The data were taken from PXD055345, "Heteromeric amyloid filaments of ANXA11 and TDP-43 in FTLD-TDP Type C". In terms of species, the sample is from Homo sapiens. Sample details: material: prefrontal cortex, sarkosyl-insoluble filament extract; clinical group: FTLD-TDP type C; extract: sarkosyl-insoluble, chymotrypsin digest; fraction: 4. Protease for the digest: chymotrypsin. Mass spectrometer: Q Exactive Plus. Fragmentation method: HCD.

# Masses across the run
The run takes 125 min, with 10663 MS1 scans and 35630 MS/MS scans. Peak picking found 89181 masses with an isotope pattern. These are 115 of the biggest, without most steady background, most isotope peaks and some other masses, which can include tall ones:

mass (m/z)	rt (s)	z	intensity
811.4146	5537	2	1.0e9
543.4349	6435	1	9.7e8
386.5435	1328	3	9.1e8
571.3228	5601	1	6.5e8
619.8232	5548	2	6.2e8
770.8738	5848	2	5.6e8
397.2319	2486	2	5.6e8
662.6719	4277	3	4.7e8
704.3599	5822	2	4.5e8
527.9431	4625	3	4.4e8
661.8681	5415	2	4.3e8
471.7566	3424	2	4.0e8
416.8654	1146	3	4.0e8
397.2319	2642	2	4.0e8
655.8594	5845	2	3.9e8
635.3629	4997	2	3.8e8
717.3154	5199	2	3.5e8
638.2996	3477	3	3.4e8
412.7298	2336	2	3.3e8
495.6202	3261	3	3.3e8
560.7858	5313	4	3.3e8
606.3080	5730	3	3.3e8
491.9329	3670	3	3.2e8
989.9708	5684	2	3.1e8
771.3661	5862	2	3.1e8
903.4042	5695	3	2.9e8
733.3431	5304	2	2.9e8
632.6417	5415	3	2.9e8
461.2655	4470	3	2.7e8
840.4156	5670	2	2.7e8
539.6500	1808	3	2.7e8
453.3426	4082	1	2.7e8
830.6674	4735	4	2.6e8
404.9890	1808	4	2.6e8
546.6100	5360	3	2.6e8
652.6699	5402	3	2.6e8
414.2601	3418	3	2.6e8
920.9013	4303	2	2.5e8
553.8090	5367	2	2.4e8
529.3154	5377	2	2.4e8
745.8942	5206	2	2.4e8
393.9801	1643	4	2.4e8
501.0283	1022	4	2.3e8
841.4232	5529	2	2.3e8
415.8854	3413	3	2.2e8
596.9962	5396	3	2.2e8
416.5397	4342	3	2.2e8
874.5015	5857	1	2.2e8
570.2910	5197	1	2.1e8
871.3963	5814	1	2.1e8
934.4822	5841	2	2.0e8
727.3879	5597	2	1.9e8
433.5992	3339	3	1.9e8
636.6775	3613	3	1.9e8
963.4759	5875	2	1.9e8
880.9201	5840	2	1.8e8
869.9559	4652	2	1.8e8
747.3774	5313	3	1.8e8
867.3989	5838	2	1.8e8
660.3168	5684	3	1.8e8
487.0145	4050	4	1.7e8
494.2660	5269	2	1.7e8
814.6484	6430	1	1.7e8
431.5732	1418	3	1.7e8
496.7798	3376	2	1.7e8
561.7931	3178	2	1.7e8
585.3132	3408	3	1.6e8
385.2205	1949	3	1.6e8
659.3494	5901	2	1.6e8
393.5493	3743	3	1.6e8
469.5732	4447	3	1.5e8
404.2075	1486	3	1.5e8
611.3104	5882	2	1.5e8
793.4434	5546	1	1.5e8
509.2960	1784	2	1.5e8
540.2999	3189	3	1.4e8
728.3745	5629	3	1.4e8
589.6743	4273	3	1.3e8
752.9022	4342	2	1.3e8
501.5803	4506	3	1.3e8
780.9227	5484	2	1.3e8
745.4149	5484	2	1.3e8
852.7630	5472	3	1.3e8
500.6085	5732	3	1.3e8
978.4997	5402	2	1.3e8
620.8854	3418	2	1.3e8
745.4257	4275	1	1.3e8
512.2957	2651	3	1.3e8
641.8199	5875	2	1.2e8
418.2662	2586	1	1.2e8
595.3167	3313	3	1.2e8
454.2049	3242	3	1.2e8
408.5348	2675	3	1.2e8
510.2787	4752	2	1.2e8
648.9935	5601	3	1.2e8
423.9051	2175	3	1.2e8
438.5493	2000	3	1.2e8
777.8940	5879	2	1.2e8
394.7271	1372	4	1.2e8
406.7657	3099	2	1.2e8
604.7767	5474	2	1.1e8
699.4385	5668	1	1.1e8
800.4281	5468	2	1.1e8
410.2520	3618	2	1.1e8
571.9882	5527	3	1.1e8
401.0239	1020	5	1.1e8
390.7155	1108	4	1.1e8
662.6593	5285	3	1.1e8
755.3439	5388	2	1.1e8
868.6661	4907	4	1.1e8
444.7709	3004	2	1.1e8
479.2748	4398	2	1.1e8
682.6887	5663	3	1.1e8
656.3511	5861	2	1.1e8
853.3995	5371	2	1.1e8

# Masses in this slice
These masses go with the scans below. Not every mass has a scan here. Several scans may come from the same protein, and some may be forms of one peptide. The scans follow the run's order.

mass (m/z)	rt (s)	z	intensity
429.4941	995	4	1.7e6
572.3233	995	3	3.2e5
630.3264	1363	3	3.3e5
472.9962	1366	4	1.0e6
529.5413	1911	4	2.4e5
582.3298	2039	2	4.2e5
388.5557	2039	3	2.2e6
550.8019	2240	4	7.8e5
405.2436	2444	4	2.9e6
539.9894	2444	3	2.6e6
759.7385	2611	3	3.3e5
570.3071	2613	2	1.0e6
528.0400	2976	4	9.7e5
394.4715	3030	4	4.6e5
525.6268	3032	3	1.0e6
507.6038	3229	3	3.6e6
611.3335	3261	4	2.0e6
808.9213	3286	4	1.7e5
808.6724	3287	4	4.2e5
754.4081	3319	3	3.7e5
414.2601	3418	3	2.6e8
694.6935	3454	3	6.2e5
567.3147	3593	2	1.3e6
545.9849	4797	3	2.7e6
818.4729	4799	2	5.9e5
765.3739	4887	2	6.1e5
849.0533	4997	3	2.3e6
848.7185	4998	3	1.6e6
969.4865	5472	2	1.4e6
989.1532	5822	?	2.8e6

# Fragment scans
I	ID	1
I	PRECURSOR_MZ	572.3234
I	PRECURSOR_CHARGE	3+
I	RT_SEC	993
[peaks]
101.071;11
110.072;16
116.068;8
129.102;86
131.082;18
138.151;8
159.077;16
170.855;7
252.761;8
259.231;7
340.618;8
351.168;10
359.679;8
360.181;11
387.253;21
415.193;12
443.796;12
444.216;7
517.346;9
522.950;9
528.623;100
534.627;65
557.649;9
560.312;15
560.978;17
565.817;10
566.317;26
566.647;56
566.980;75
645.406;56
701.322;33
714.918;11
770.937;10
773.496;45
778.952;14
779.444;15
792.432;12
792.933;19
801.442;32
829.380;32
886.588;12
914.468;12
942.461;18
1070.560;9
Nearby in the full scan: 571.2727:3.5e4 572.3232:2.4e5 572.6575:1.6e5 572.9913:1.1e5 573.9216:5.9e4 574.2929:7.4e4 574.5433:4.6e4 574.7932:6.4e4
Sequence: SAERQEQIKQRTKL (confidence 99%)
Source protein: Structural maintenance of chromosomes protein 3 (SMC3, Q9UQE7)
Assigned peaks: prec-17^3+i = 566.980; prec-17^3 = 566.647; y5 = 645.406; y6 = 773.496; b6 = 701.322; b7 = 829.380; prec-18^3 = 566.317; y6^2 = 387.253; b13^2+i = 792.933; b8 = 942.461; a2 = 131.082; b2 = 159.077; y12^2 = 778.952; y7^2 = 443.796; a8 = 914.468; b13^2 = 792.432; y7 = 886.588; b7^2 = 415.193; imm Q = 101.071; b6^2 = 351.168; y4 = 517.346; b9 = 1070.560; b4 = 444.216

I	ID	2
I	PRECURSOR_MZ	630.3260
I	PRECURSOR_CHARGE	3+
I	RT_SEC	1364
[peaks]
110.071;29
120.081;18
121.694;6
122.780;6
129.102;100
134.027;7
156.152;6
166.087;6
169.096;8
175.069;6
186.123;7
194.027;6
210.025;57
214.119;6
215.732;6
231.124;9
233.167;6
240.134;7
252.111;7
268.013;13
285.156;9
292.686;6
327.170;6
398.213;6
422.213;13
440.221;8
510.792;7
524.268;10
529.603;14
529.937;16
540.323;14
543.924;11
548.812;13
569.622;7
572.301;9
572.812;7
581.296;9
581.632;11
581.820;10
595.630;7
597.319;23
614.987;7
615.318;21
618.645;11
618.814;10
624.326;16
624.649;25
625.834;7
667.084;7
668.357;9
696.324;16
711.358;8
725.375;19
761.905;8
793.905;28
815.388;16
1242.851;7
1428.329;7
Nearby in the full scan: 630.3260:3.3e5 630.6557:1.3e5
Sequence: SSKHNVIVGRN(deam)GSGKSNF (confidence 95%)
Source protein: Structural maintenance of chromosomes protein 3 (SMC3, Q9UQE7)
Assigned peaks: imm H = 110.071; y15^2 = 793.905; prec-17^3 = 624.649; b11^2 = 597.319; y14^2 = 725.375; imm F = 120.081; y15^3+i = 529.937; prec-18^3 = 624.326; y7 = 696.324; y15^3 = 529.603; b4-18 = 422.213; y12^2 = 618.814; y16^3 = 572.301; b3-18 = 285.156; y13^2 = 668.357; b4 = 440.221; b15^2 = 761.905; b12^2 = 625.834; y1 = 166.087; b6^2 = 327.170; b2 = 175.069

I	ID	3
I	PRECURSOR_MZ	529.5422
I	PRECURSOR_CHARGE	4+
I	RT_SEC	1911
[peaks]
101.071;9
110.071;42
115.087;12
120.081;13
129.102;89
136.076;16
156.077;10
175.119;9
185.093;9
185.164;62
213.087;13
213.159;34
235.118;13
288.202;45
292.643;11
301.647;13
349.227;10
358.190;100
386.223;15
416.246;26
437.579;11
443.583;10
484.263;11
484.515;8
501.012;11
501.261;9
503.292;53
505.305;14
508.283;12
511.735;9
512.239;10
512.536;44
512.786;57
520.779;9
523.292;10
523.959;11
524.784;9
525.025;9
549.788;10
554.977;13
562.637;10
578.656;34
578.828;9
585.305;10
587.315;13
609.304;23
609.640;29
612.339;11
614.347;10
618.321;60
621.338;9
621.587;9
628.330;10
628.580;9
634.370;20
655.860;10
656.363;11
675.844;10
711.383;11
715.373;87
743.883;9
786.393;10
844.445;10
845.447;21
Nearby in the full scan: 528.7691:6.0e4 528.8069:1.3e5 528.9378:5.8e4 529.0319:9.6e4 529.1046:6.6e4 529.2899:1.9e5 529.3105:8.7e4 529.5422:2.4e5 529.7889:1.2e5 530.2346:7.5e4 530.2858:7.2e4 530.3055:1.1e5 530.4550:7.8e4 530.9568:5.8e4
Sequence: IVKQGKINQM(ox)ATAPDSQRL isolated at M+1 (confidence 99%)
Source protein: Structural maintenance of chromosomes protein 3 (SMC3, Q9UQE7)
Assigned peaks: y6^2 = 358.190; y6 = 715.373; a2 = 185.164; y5 = 618.321; y4 = 503.292; y2 = 288.202; b2 = 213.159; b10^3 = 386.223; b9^2 = 505.305; PD internal = 213.087; b12-17^2 = 656.363; b11^2 = 614.347; b12^3 = 443.583; y14-17^2 = 786.393; b12-18^2 = 655.860; b10^2 = 578.828; prec-18^4 = 524.784; imm Q = 101.071; PD-28 internal = 185.093

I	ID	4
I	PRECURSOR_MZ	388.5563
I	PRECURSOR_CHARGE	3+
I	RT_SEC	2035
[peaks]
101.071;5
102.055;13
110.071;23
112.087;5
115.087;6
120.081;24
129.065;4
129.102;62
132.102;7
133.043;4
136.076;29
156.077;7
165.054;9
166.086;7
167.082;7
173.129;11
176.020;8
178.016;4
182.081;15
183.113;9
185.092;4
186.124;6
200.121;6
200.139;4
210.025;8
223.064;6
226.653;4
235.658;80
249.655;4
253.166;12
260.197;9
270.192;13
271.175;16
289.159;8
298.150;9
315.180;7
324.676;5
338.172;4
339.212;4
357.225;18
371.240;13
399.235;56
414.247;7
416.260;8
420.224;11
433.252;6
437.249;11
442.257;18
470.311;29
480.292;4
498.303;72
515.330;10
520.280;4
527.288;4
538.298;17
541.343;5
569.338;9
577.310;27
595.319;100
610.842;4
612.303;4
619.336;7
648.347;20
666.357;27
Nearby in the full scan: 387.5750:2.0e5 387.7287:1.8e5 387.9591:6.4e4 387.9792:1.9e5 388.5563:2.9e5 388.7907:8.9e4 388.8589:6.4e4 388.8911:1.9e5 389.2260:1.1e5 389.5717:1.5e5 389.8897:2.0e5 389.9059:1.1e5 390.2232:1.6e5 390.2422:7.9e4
Sequence: LREVAGTRVY (confidence 99%)
Source protein: Structural maintenance of chromosomes protein 3 (SMC3, Q9UQE7)
Assigned peaks: y5 = 595.319; b4 = 498.303; b3 = 399.235; imm Y = 136.076; a4 = 470.311; y6 = 666.357; y5-18 = 577.310; y6-18 = 648.347; TRV internal = 357.225; b8^2 = 442.257; y4 = 538.298; y1 = 182.081; a3 = 371.240; imm E = 102.055; b2 = 270.192; b2-17 = 253.166; y3-17 = 420.224; y3 = 437.249; b5 = 569.338; y5-18^2 = 289.159; GTR internal = 315.180; GTRV internal = 414.247; b8-18^2 = 433.252; b3^2 = 200.121; a5 = 541.343; y6-18^2 = 324.676; AG-28 internal = 101.071; imm R-17 = 112.087; AG internal = 129.065; b4-18 = 480.292; b4^2 = 249.655; TRV-18 internal = 339.212

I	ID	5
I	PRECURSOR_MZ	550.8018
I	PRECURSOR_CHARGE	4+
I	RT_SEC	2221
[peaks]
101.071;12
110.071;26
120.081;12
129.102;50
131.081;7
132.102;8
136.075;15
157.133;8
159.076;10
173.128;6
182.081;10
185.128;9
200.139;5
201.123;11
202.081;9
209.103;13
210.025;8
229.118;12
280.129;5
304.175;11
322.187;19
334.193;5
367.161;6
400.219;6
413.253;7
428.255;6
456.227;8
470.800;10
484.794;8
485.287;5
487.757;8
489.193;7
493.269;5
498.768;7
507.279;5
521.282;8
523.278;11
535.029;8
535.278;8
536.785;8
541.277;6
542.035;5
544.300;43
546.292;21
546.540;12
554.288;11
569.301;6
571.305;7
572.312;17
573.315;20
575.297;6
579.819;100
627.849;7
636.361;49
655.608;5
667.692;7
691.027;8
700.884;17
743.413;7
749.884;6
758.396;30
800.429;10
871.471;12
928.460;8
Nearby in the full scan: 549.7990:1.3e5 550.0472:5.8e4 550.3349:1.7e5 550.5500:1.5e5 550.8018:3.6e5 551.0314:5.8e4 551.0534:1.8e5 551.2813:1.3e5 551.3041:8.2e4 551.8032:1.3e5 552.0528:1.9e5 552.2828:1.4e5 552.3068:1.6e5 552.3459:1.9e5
Sequence: KAKDLQDELAGNSEQRKRL isolated at M+1 (confidence 90%)
Source protein: Structural maintenance of chromosomes protein 3 (SMC3, Q9UQE7)
Assigned peaks: y10^2 = 579.819; y11^2 = 636.361; y9^2 = 544.300; y13^2 = 758.396; prec-17^4 = 546.292; y12^2 = 700.884; DL internal = 229.118; prec-17^4+i = 546.540; imm Q = 101.071; DL-28 internal = 201.123; NS internal = 202.081; LA internal = 185.128; b8 = 928.460; y18^3 = 691.027; b8-17^2 = 456.227; b9^2 = 521.282; LA-28 internal = 157.133; y1 = 132.102; y11-17^2 = 627.849; y10-17^2 = 571.305; b7^2 = 400.219; y13-17^2 = 749.884; b2 = 200.139; b6-17^2 = 334.193; y8-17^2 = 507.279

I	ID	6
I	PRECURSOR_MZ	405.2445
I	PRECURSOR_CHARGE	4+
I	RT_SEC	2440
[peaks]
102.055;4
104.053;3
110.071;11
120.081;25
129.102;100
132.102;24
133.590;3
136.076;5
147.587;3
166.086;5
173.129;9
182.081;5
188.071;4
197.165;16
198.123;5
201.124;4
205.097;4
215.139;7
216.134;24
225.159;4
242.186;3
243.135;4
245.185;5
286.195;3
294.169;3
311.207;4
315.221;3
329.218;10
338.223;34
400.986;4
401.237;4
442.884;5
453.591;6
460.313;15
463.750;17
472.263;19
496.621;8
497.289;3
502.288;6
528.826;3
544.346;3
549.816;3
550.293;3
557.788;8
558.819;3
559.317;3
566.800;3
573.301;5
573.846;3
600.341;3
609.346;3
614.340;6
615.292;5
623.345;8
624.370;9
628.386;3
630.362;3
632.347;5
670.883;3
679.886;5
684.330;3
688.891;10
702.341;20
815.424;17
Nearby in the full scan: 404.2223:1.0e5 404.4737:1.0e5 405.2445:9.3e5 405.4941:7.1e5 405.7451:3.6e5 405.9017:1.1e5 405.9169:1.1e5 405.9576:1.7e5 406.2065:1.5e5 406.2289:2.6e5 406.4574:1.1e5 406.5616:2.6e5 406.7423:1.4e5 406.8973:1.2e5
Sequence: KIETSLRDSKSKLL (confidence 99%)
Source protein: ELMO domain-containing protein 1 (ELMOD1, Q8N336)
Assigned peaks: y6^2 = 338.223; y1 = 132.102; b8^2 = 472.263; b8-17^2 = 463.750; y4 = 460.313; y6-18^2 = 329.218; y12^2 = 688.891; y11^2 = 624.370; b11^2 = 623.345; b11-18^2 = 614.340; y12-18^2 = 679.886; y2 = 245.185; b2-17 = 225.159; imm E = 102.055; prec-17^4+i = 401.237; prec-17^4 = 400.986; y5-17^2 = 286.195; y10^2 = 573.846; b2 = 242.186; y13^3 = 497.289

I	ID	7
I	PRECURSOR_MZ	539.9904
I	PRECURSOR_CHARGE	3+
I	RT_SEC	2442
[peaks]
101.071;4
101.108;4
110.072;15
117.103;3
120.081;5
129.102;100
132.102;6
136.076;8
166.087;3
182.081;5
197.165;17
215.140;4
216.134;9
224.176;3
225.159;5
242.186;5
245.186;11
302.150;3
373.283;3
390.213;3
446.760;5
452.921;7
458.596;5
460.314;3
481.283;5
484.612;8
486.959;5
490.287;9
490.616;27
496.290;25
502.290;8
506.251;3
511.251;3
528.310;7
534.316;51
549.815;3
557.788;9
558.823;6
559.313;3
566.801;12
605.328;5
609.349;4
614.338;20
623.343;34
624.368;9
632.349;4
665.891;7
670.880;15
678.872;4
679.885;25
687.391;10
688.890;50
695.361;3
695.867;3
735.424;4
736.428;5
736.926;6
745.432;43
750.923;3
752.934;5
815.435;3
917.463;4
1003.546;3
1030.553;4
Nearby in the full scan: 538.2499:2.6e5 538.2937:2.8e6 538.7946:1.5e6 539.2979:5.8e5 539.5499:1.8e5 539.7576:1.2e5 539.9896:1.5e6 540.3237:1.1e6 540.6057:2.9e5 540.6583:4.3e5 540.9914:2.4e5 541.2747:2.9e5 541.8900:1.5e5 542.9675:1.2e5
Same neutral mass as scan 6, at another charge and at about the same time. The peaks in common include scan 6's b2, b11^2, y1, y2, y4, y11^2 and y12^2.
Sequence: KIETSLRDSKSKLL (confidence 99%)
Source protein: ELMO domain-containing protein 1 (ELMOD1, Q8N336)
Assigned peaks: prec-17^3 = 534.316; y12^2 = 688.890; y13^2 = 745.432; b11^2 = 623.343; y12-18^2 = 679.885; b11-18^2 = 614.338; y2 = 245.186; b12^2 = 687.391; y11^2 = 624.368; SK internal = 216.134; y13-17^2 = 736.926; y1 = 132.102; y13-18^2 = 736.428; b2 = 242.186; b2-17 = 225.159; b13-17^2 = 735.424; b9 = 1030.553; b12-17^2 = 678.872; a1 = 101.108; b5 = 559.313; y3 = 373.283; b2-18 = 224.176; y4 = 460.314

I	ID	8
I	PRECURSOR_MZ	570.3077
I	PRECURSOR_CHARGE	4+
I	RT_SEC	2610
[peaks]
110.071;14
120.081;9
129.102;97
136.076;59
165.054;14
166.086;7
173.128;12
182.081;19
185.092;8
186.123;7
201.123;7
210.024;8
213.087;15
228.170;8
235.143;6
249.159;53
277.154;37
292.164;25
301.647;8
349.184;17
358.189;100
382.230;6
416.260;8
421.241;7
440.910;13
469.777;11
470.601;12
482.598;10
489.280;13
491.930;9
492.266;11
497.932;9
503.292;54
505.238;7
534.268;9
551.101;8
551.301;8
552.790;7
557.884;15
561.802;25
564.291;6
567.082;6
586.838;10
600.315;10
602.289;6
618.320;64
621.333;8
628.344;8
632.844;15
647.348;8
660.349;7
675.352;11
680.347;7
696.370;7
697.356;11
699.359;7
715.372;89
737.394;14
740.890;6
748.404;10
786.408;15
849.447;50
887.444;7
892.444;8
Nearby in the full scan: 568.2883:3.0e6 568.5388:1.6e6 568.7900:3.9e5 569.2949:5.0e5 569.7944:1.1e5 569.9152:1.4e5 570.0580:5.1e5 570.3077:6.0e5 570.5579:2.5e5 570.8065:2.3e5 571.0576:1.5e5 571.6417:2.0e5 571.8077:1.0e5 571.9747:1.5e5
Sequence: YIVKQGKINQM(ox)ATAPDSQRL isolated at M+1 (confidence 90%)
Source protein: Structural maintenance of chromosomes protein 3 (SMC3, Q9UQE7)
Assigned peaks: y6^2 = 358.189; y6 = 715.372; y5 = 618.320; imm Y = 136.076; y4 = 503.292; a2 = 249.159; b2 = 277.154; y6-18^2 = 349.184; y7 = 786.408; PD internal = 213.087; b13-18^2 = 737.394; y6-18 = 697.356; y5-18 = 600.315; b10^2 = 586.838; b13^3 = 497.932; y3 = 416.260; PD-28 internal = 185.092; VK internal = 228.170; GK internal = 186.123

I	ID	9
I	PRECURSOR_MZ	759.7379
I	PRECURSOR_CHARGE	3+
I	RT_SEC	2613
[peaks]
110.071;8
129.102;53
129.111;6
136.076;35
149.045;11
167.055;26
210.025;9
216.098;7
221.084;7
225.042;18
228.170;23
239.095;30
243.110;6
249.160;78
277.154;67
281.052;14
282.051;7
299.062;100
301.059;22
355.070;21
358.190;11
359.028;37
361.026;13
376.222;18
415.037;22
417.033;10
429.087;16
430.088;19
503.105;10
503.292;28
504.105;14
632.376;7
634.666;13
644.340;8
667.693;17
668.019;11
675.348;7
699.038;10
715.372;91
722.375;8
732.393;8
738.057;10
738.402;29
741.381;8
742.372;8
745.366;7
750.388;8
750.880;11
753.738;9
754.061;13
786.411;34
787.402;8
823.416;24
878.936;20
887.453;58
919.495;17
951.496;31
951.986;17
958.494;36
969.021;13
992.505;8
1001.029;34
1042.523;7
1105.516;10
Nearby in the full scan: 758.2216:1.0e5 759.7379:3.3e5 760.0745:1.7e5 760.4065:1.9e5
Sequence: YIVKQGKINQM(ox)ATAPDSQRL (confidence 90%)
Source protein: Structural maintenance of chromosomes protein 3 (SMC3, Q9UQE7)
Assigned peaks: y6 = 715.372; a2 = 249.160; b2 = 277.154; y8 = 887.453; y9 = 958.494; imm Y = 136.076; y7 = 786.411; y18^2 = 1001.029; y17^2 = 951.496; prec-64^3 = 738.402; y4 = 503.292; y15^2 = 823.416; VK internal = 228.170; y16-17^2 = 878.936; b3 = 376.222; y17-64^2 = 919.495; y18^3 = 667.693; prec-17^3 = 754.061; y17^3 = 634.666; y6^2 = 358.190; prec-18^3 = 753.738; SQ internal = 216.098; b5 = 632.376; NQ internal = 243.110

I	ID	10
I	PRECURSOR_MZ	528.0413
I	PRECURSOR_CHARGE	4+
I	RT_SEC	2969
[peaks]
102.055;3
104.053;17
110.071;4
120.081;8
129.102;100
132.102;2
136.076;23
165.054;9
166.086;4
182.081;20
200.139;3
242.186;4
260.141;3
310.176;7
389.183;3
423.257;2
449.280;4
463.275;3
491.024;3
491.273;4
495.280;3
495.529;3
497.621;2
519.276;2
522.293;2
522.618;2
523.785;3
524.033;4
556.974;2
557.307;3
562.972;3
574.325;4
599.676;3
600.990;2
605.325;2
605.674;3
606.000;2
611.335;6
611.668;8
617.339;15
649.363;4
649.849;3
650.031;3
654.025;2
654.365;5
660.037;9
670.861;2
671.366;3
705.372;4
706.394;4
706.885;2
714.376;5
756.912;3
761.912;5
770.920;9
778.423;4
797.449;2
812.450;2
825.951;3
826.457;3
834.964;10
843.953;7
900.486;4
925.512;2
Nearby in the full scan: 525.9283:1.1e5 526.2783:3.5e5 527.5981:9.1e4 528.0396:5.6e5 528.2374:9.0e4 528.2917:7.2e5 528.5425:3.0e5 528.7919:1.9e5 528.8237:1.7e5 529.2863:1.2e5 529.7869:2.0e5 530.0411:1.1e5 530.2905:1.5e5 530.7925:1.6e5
Sequence: MKETEGKREKINELLKY (confidence 90%)
Source protein: Structural maintenance of chromosomes protein 3 (SMC3, Q9UQE7)
Assigned peaks: imm Y = 136.076; y1 = 182.081; imm M = 104.053; y15^3 = 617.339; y16^3 = 660.037; y2 = 310.176; b14^2 = 843.953; b12-17^2 = 714.376; y14^3 = 574.325; b15^2 = 900.486; prec-17^4+i = 524.033; b2 = 260.141; b14^3 = 562.972; y16^4+i = 495.529; prec-17^4 = 523.785; y16^4 = 495.280; imm E = 102.055; b3 = 389.183; y12^3 = 497.621; y3 = 423.257; y15^2 = 925.512

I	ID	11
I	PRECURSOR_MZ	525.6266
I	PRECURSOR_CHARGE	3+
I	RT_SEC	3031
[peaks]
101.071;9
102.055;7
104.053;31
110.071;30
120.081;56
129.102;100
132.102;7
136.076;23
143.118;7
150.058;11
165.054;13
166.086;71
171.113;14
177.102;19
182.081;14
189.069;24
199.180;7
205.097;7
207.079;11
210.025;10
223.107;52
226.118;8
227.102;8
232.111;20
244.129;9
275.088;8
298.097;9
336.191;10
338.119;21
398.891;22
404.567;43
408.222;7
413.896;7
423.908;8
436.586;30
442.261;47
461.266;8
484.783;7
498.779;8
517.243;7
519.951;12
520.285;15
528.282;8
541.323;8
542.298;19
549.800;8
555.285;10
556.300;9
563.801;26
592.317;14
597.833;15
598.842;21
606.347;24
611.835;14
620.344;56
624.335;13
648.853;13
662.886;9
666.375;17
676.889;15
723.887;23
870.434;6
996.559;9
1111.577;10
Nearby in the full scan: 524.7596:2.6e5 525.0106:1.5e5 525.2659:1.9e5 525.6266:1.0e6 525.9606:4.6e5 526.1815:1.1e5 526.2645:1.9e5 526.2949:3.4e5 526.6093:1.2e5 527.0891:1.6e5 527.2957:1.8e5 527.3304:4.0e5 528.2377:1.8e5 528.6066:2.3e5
Sequence: KDSSARPAGKGAIIGF (confidence 99%)
Source protein: Alpha-tubulin N-acetyltransferase 1 (ATAT1, Q5SQI0)
Assigned peaks: y1 = 166.086; imm F = 120.081; b13^2 = 620.344; y2 = 223.107; b12^2 = 563.801; y15^2 = 723.887; y14^2 = 666.375; prec-17^3+i = 520.285; b14^2 = 676.889; b13-17^2 = 611.835; prec-17^3 = 519.951; b12-17^2 = 555.285; y3 = 336.191; b2 = 244.129; b11^2 = 528.282; b2-18 = 226.118; b2-17 = 227.102; y2-18 = 205.097; b9 = 870.434

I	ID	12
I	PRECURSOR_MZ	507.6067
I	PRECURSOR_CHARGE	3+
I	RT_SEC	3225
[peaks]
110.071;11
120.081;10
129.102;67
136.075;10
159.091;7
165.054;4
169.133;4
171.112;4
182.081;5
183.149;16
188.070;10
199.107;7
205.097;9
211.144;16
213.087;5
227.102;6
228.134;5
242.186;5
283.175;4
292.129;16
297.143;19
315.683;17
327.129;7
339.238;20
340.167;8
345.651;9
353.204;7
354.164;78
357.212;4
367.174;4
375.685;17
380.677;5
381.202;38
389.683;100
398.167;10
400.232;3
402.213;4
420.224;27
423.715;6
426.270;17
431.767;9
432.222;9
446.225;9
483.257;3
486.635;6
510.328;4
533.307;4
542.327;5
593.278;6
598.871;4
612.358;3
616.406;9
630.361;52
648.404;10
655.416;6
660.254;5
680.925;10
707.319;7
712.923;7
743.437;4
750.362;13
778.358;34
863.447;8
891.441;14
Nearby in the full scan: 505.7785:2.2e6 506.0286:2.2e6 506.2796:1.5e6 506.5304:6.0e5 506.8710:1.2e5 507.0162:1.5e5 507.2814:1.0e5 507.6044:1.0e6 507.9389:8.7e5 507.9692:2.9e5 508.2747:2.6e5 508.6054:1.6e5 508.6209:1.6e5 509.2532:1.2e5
Sequence: RSHPDNAIPIKSW (confidence 90%)
Source protein: CTD nuclear envelope phosphatase 1 (CTDNEP1, O95476)
Assigned peaks: b7^2 = 389.683; b6^2 = 354.164; y5 = 630.361; b3 = 381.202; b7 = 778.358; y3 = 420.224; PIK internal = 339.238; b5^2 = 297.143; PIKS internal = 426.270; y5^2 = 315.683; IP internal = 211.144; y2 = 292.129; IP-28 internal = 183.149; b8 = 891.441; a7 = 750.362; imm H = 110.071; PDNA internal = 398.167; b6-17^2 = 345.651; y1 = 205.097; b8^2 = 446.225; a8 = 863.447; a3 = 353.204; b6 = 707.319; PDN internal = 327.129; imm W = 159.091; b5 = 593.278; IK internal = 242.186; PD internal = 213.087; b7-18^2 = 380.677; y4 = 533.307; y3-18 = 402.213; y6 = 743.437

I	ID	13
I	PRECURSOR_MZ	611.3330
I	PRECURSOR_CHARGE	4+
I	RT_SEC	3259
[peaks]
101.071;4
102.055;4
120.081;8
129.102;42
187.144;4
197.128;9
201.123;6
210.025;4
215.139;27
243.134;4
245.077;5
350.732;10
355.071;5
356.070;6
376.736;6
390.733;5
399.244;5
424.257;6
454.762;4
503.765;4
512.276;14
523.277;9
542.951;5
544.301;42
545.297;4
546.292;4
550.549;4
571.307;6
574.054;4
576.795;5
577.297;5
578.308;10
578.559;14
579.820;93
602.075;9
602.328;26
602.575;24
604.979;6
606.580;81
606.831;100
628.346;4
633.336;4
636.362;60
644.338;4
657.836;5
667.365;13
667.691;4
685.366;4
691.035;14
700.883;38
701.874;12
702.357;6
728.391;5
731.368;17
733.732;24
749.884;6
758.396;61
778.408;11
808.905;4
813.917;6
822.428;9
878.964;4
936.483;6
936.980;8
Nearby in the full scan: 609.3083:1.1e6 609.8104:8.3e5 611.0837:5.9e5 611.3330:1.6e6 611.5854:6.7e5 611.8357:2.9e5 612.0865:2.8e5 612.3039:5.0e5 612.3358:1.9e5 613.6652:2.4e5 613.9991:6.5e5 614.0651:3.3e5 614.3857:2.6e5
Sequence: ELKAKDLQDELAGNSEQRKRL isolated at M+1 (confidence 99%)
Source protein: Structural maintenance of chromosomes protein 3 (SMC3, Q9UQE7)
Assigned peaks: prec-17^4 = 606.831; y10^2 = 579.820; prec-18^4 = 606.580; y13^2 = 758.396; y11^2 = 636.362; y9^2 = 544.301; y12^2 = 700.883; a2 = 215.139; y19^3 = 733.732; y18^3 = 691.035; b9-18^2 = 512.276; y5^2 = 350.732; y14^2 = 822.428; y16^2+i = 936.980; y16^2 = 936.483; b4-18 = 424.257; y14-17^2 = 813.917; y10-17^2 = 571.307; y13-17^2 = 749.884; b10-18^2+i = 577.297; b7-18^2 = 390.733; b10-18^2 = 576.795; DE internal = 245.077; y15^2 = 878.964; y19^4 = 550.549; b8-18^2 = 454.762; b11-18^2 = 633.336; imm Q = 101.071; b2 = 243.134; a1 = 102.055

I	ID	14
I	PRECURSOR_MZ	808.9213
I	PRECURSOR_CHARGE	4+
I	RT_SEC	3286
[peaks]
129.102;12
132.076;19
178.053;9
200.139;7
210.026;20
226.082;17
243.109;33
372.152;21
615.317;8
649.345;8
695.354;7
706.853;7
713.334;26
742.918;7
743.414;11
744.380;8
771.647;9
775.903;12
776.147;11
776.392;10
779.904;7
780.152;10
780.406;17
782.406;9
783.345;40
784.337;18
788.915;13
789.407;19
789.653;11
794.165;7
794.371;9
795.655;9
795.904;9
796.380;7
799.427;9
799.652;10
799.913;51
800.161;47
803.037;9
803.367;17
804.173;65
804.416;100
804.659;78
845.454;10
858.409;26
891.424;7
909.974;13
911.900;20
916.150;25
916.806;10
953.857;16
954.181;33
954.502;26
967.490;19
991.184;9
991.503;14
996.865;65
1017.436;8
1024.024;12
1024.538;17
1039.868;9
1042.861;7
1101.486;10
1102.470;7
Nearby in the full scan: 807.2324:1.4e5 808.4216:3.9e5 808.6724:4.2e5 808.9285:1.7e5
Sequence: NQELNETRAKLDELSAKRETSGEKSRQL isolated at M+2 (confidence 80%); NQELN(deam)ETRAKLDELSAKRETSGEKSRQL isolated at M+1 (confidence 10%)
The 1 Da shift has two readings: isotope or deamidation.
Source protein: Structural maintenance of chromosomes protein 3 (SMC3, Q9UQE7)
Assigned peaks (first sequence): y26^3 = 996.865; prec-17^4 = 804.173; b2 = 243.109; y24^3 = 916.150; b3 = 372.152; y17^2 = 967.490; b2-17 = 226.082; y14-17^2 = 780.406; y25^3 = 953.857; y16^2 = 909.974; y14^2 = 788.915; y18^2 = 1024.024; y6-17 = 743.414; y15^2 = 845.454; b20^3 = 776.392; b26^3 = 991.184; y7-18 = 799.427; b11^2 = 649.345; b12^2 = 706.853; y14-18^2 = 779.904

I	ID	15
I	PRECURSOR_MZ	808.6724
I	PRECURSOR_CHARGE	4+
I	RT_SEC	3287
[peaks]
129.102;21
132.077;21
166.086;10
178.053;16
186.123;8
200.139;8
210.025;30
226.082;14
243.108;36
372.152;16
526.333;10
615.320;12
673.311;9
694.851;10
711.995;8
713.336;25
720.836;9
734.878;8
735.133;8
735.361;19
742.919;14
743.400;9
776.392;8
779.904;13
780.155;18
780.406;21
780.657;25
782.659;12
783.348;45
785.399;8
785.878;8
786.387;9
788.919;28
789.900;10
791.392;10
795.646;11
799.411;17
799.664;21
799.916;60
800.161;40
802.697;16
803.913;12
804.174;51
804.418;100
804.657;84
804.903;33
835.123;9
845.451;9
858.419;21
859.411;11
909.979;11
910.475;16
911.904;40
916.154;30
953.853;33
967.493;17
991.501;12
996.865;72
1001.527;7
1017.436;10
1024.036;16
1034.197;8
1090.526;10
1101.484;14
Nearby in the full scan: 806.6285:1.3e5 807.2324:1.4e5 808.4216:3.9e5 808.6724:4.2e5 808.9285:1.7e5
Sequence: NQELNETRAKLDELSAKRETSGEKSRQL isolated at M+1 (confidence 85%); NQELN(deam)ETRAKLDELSAKRETSGEKSRQL (confidence 5%)
The 1 Da shift has two readings: isotope or deamidation.
Source protein: Structural maintenance of chromosomes protein 3 (SMC3, Q9UQE7)
Assigned peaks (first sequence): prec-17^4+i = 804.418; y26^3 = 996.865; prec-17^4 = 804.174; b2 = 243.108; y25^3 = 953.853; y24^3 = 916.154; y14^2 = 788.919; y14-17^2 = 780.406; y17^2 = 967.493; y18^2 = 1024.036; b3 = 372.152; y16^2+i = 910.475; b2-17 = 226.082; y14-18^2 = 779.904; prec-18^4 = 803.913; y16^2 = 909.979; y22^3 = 835.123; y6-17 = 743.400; y15^2 = 845.451; b20^3 = 776.392

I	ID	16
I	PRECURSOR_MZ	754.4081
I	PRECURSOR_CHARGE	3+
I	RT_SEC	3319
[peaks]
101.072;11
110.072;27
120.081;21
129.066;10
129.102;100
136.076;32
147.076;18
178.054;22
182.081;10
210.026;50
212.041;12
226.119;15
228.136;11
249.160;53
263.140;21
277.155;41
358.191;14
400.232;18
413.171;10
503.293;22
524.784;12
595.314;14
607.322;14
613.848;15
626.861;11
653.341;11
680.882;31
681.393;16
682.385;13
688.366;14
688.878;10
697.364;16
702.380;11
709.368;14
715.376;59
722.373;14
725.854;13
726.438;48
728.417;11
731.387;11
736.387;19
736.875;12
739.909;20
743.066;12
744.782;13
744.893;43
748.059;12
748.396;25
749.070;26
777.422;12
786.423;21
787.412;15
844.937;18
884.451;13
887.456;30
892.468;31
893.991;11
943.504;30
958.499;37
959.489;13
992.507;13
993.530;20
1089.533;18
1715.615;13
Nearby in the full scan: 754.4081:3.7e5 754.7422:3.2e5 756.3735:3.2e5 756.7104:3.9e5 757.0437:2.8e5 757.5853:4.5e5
Relative to scan 9, this peptide measures about 15.99 Da lighter. Shared peaks include scan 9's b2, y4, y6, y6^2, y7, y8 and y9. Moved by the same mass, divided by the ion's charge: that scan's y17^2 to 943.504.
Sequence: YIVKQGKINQMATAPDSQRL (confidence 90%)
Source protein: Structural maintenance of chromosomes protein 3 (SMC3, Q9UQE7)
Assigned peaks: y6 = 715.376; a2 = 249.160; b2 = 277.155; y9 = 958.499; imm Y = 136.076; y8 = 887.456; y17^2 = 943.504; prec-18^3 = 748.396; y4 = 503.293; y7 = 786.423; y10 = 1089.533; y6-18 = 697.364; y6^2 = 358.191; imm Q = 101.072

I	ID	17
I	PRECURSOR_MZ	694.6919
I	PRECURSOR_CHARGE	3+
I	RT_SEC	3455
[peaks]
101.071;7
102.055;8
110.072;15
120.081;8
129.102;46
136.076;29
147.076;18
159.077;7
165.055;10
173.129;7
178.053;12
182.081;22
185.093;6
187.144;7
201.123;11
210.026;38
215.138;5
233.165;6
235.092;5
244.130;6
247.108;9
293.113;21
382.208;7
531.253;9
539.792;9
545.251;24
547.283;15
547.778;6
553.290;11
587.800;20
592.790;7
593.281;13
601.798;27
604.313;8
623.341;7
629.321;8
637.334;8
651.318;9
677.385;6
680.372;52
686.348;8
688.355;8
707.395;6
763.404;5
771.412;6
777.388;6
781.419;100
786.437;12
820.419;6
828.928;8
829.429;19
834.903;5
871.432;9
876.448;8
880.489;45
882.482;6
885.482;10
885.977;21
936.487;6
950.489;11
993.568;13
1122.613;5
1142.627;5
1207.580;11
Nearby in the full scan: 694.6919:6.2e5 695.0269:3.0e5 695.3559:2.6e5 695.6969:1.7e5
Sequence: ASKKQQC(cam)EELVTGTVRTF (confidence 90%)
Source protein: Sorting nexin-4 (SNX4, O95219)
Assigned peaks: y7 = 781.419; y6 = 680.372; y8 = 880.489; b10^2 = 601.798; b9^2 = 545.251; y9 = 993.568; b10-17^2 = 593.281; b17-17^2 = 950.489; y10-17^2 = 553.290; b11^2 = 651.318; imm E = 102.055; imm F = 120.081; imm Q = 101.071; b10-18^2 = 592.790; y5 = 623.341; b2 = 159.077; y7-18^2 = 382.208; y7-18 = 763.404; y10 = 1122.613

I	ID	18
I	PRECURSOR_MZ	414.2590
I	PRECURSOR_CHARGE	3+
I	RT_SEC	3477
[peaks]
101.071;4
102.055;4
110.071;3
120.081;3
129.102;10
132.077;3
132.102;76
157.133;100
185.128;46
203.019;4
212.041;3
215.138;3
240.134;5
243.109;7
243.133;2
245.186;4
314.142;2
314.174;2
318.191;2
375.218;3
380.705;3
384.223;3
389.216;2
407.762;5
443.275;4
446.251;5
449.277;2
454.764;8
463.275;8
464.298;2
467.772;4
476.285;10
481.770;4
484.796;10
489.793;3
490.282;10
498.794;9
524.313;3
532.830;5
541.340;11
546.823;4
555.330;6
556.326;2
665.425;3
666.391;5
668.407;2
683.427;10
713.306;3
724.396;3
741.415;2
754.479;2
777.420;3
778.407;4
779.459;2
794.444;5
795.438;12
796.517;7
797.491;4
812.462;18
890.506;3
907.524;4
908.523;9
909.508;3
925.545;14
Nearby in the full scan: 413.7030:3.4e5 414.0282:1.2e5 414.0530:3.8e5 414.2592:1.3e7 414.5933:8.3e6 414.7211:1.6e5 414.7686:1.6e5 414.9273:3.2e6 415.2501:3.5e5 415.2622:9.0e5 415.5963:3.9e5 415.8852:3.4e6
Sequence: no reliable match

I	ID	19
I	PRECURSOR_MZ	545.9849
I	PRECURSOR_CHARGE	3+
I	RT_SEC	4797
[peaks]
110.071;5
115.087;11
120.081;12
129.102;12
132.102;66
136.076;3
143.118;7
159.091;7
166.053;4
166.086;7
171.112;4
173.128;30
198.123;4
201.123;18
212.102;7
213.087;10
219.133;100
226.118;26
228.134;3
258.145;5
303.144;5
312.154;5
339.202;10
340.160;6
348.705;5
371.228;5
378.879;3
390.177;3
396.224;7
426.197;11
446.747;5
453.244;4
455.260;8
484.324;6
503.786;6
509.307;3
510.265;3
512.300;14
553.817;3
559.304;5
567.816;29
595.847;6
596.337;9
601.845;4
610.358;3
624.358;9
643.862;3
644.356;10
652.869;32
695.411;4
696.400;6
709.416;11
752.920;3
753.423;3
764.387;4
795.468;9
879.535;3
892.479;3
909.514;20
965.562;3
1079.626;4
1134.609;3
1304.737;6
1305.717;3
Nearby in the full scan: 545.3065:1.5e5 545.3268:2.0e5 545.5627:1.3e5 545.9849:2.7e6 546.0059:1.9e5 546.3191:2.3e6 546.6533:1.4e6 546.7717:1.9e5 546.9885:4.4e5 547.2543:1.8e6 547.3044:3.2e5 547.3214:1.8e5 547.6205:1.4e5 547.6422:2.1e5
Sequence: KKINPDVNPQLGISL (confidence 99%)
Source protein: ELMO domain-containing protein 1 (ELMOD1, Q8N336)
Assigned peaks: y2 = 219.133; y1 = 132.102; b12^2 = 652.869; b10^2 = 567.816; PQ internal = 226.118; b8 = 909.514; y2-18 = 201.123; b2^2 = 129.102; NPDV internal = 426.197; b13^2 = 709.416; PD internal = 213.087; b12-17^2 = 644.356; PQL internal = 339.202; b7 = 795.468; PQLGIS internal = 596.337; b11^2 = 624.358; b8^2 = 455.260; LG-28 internal = 143.118; PQLG internal = 396.224; NP internal = 212.102; b12 = 1304.737; b9^2 = 503.786; NPQ internal = 340.160; b4 = 484.324; b6 = 696.400; PDV internal = 312.154; b6^2 = 348.705; GIS internal = 258.145; b8-17^2 = 446.747; b10-17^2 = 559.304; y4-18 = 371.228; LG internal = 171.112; PQ-28 internal = 198.123; NPQL internal = 453.244; b12-18^2 = 643.862; b8-17 = 892.479; b14^2+i = 753.423; PQLGI internal = 509.307; b14^2 = 752.920; IN internal = 228.134

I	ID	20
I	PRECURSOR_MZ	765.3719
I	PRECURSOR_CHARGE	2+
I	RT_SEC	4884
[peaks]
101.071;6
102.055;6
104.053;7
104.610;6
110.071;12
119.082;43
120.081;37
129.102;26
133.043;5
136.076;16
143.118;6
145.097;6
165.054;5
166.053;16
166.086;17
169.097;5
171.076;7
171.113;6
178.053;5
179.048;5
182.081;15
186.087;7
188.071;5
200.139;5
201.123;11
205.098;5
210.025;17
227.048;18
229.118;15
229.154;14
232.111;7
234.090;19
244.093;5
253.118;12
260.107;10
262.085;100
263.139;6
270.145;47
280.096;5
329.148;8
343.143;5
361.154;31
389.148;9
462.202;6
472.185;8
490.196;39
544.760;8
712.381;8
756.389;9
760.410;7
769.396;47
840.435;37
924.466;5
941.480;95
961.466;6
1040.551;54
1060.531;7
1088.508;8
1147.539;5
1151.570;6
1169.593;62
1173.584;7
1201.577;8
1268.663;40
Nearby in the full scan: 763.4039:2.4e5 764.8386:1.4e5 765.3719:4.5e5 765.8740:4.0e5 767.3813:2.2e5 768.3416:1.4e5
Sequence: TC(cam)VEVTAGNRLFY (confidence 99%)
Source protein: Structural maintenance of chromosomes protein 3 (SMC3, Q9UQE7)
Assigned peaks: b2 = 262.085; y8 = 941.480; y10 = 1169.593; y9 = 1040.551; y6 = 769.396; y11 = 1268.663; b4 = 490.196; imm F = 120.081; y7 = 840.435; b3 = 361.154; a2 = 234.090; imm Y = 136.076; VE internal = 229.118; y1 = 182.081; VT internal = 201.123; C(cam)V internal = 260.107; C(cam)VE internal = 389.148; y2 = 329.148; b10^2 = 544.760; y5 = 712.381; b4-18 = 472.185; b10 = 1088.508; C(cam)V-28 internal = 232.111; imm E = 102.055; a4 = 462.202; imm C(cam) = 133.043; b3-18 = 343.143

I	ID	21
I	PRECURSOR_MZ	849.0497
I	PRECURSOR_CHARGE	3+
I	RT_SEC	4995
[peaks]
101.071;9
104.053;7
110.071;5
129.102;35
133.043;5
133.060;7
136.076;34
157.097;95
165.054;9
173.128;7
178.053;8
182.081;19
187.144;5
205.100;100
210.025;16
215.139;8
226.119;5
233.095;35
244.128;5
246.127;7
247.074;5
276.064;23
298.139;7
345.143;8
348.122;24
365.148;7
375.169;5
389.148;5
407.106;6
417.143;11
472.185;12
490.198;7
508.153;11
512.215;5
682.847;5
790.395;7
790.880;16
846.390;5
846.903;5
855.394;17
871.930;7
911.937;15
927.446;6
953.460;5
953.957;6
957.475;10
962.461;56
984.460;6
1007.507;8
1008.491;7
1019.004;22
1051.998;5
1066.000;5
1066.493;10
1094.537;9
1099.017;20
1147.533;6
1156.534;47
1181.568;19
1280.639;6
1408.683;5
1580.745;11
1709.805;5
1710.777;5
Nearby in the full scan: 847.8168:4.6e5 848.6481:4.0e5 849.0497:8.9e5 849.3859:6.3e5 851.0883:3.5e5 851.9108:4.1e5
Sequence: TMDC(cam)ITLEGDQVSHRGALTGGYY isolated at M+1 (confidence 90%)
Source protein: Structural maintenance of chromosomes protein 3 (SMC3, Q9UQE7)
Assigned peaks: a2 = 205.100; y18^2 = 962.461; y21^2 = 1156.534; b2 = 233.095; imm Y = 136.076; b3 = 348.122; DC(cam) internal = 276.064; y19^2 = 1019.004; y20^2 = 1099.017; y1 = 182.081; y11 = 1181.568; y16^2 = 855.394; y15^2 = 790.880; y17^2 = 911.937; b4 = 508.153; y15 = 1580.745; y9 = 957.475; y10 = 1094.537; imm Q = 101.071; y2 = 345.143; IT internal = 215.139; DC(cam)IT internal = 490.198; imm M = 104.053; y21-18^2 = 1147.533; b18-17^2 = 984.460; y18-17^2 = 953.957; y12 = 1280.639; MDC(cam) internal = 407.106; DC(cam)I internal = 389.148; MD internal = 247.074; y13 = 1408.683; y16-18^2 = 846.390; IT-28 internal = 187.144; imm H = 110.071; C(cam)IT internal = 375.169; imm C(cam) = 133.043; y18-18^2 = 953.460

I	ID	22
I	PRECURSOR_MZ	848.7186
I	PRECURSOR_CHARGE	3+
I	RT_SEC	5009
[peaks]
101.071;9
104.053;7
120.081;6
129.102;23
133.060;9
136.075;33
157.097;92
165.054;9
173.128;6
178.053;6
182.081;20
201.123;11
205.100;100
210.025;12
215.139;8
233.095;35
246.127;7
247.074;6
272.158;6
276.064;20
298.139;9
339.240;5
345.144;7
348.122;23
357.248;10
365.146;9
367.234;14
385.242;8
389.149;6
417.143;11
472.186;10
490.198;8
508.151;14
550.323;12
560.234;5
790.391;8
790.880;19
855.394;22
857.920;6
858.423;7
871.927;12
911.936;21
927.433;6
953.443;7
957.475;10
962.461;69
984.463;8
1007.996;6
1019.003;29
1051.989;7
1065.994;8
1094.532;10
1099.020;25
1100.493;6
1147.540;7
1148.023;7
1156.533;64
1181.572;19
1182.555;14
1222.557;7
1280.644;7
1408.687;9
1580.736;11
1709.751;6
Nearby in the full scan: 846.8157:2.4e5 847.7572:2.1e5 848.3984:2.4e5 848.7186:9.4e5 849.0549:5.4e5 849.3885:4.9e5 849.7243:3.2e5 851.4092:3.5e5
Sequence: TMDC(cam)ITLEGDQVSHRGALTGGYY (confidence 99%)
Source protein: Structural maintenance of chromosomes protein 3 (SMC3, Q9UQE7)
Assigned peaks: a2 = 205.100; y18^2 = 962.461; y21^2 = 1156.533; b2 = 233.095; imm Y = 136.075; y19^2 = 1019.003; y20^2 = 1099.020; b3 = 348.122; y16^2 = 855.394; y17^2 = 911.936; DC(cam) internal = 276.064; y1 = 182.081; y11 = 1181.572; y15^2 = 790.880; b4 = 508.151; y15 = 1580.736; y9 = 957.475; y10 = 1094.532; imm Q = 101.071; y13 = 1408.687; DC(cam)IT internal = 490.198; IT internal = 215.139; y12 = 1280.644; imm M = 104.053; y2 = 345.144; y21-17^2 = 1148.023; LTG internal = 272.158; MD internal = 247.074; DC(cam)I internal = 389.149; y5 = 560.234

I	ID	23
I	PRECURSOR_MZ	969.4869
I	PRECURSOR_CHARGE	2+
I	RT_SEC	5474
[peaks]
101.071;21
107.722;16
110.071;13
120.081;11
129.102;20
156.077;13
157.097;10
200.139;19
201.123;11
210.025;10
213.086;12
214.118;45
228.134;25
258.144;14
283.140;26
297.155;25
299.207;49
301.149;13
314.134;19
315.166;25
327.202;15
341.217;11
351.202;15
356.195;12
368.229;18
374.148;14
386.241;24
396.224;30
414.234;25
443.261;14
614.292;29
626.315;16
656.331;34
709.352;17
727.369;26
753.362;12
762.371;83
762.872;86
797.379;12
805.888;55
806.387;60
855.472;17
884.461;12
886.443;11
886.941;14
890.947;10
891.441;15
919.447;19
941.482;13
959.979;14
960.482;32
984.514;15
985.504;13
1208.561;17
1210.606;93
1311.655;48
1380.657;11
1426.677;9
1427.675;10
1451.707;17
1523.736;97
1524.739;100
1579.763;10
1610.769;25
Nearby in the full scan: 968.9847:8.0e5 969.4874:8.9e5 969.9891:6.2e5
Sequence: not identified

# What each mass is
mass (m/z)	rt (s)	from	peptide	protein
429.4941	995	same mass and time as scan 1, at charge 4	SAERQEQIKQRTKL	SMC3
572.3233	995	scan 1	SAERQEQIKQRTKL	SMC3
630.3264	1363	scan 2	SSKHNVIVGRN(deam)GSGKSNF	SMC3
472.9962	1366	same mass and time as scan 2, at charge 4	SSKHNVIVGRN(deam)GSGKSNF	SMC3
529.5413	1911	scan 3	IVKQGKINQM(ox)ATAPDSQRL isolated at M+1	SMC3
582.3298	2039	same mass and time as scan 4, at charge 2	LREVAGTRVY	SMC3
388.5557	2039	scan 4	LREVAGTRVY	SMC3
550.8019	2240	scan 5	KAKDLQDELAGNSEQRKRL isolated at M+1	SMC3
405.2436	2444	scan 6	KIETSLRDSKSKLL	ELMOD1
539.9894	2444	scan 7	KIETSLRDSKSKLL	ELMOD1
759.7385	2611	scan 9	YIVKQGKINQM(ox)ATAPDSQRL	SMC3
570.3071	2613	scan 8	YIVKQGKINQM(ox)ATAPDSQRL isolated at M+1	SMC3
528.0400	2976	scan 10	MKETEGKREKINELLKY	SMC3
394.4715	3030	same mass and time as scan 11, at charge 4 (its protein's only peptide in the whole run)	KDSSARPAGKGAIIGF	ATAT1 (rests on one peptide)
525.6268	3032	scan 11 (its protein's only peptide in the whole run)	KDSSARPAGKGAIIGF	ATAT1 (rests on one peptide)
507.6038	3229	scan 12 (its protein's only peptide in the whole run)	RSHPDNAIPIKSW	CTDNEP1 (rests on one peptide)
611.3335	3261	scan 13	ELKAKDLQDELAGNSEQRKRL isolated at M+1	SMC3
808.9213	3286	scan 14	NQELNETRAKLDELSAKRETSGEKSRQL isolated at M+2 (uncertain)	SMC3
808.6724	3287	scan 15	NQELNETRAKLDELSAKRETSGEKSRQL isolated at M+1	SMC3
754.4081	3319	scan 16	YIVKQGKINQMATAPDSQRL	SMC3
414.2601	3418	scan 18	unlabelled	-
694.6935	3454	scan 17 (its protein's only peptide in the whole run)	ASKKQQC(cam)EELVTGTVRTF	SNX4 (rests on one peptide)
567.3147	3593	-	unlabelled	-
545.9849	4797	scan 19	KKINPDVNPQLGISL	ELMOD1
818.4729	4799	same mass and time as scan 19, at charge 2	KKINPDVNPQLGISL	ELMOD1
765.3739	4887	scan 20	TC(cam)VEVTAGNRLFY	SMC3
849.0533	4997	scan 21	TMDC(cam)ITLEGDQVSHRGALTGGYY isolated at M+1	SMC3
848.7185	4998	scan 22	TMDC(cam)ITLEGDQVSHRGALTGGYY	SMC3
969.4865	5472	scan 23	unlabelled	-
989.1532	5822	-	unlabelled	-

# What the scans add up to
- Scans 1, 2, 3, 4, 5, 8, 9, 10, 13, 14, 15, 16, 20, 21 and 22: 11 peptides of Structural maintenance of chromosomes protein 3 (SMC3, Q9UQE7). These scans cover residues 24-41, 137-156, 159-168, 179-195, 229-256, 292-326, 548-560 and 647-669 of its 1217 residues.
- Scans 6, 7 and 19: 2 peptides of ELMO domain-containing protein 1 (ELMOD1, Q8N336). These scans cover residues 53-66 and 88-102 of its 334 residues.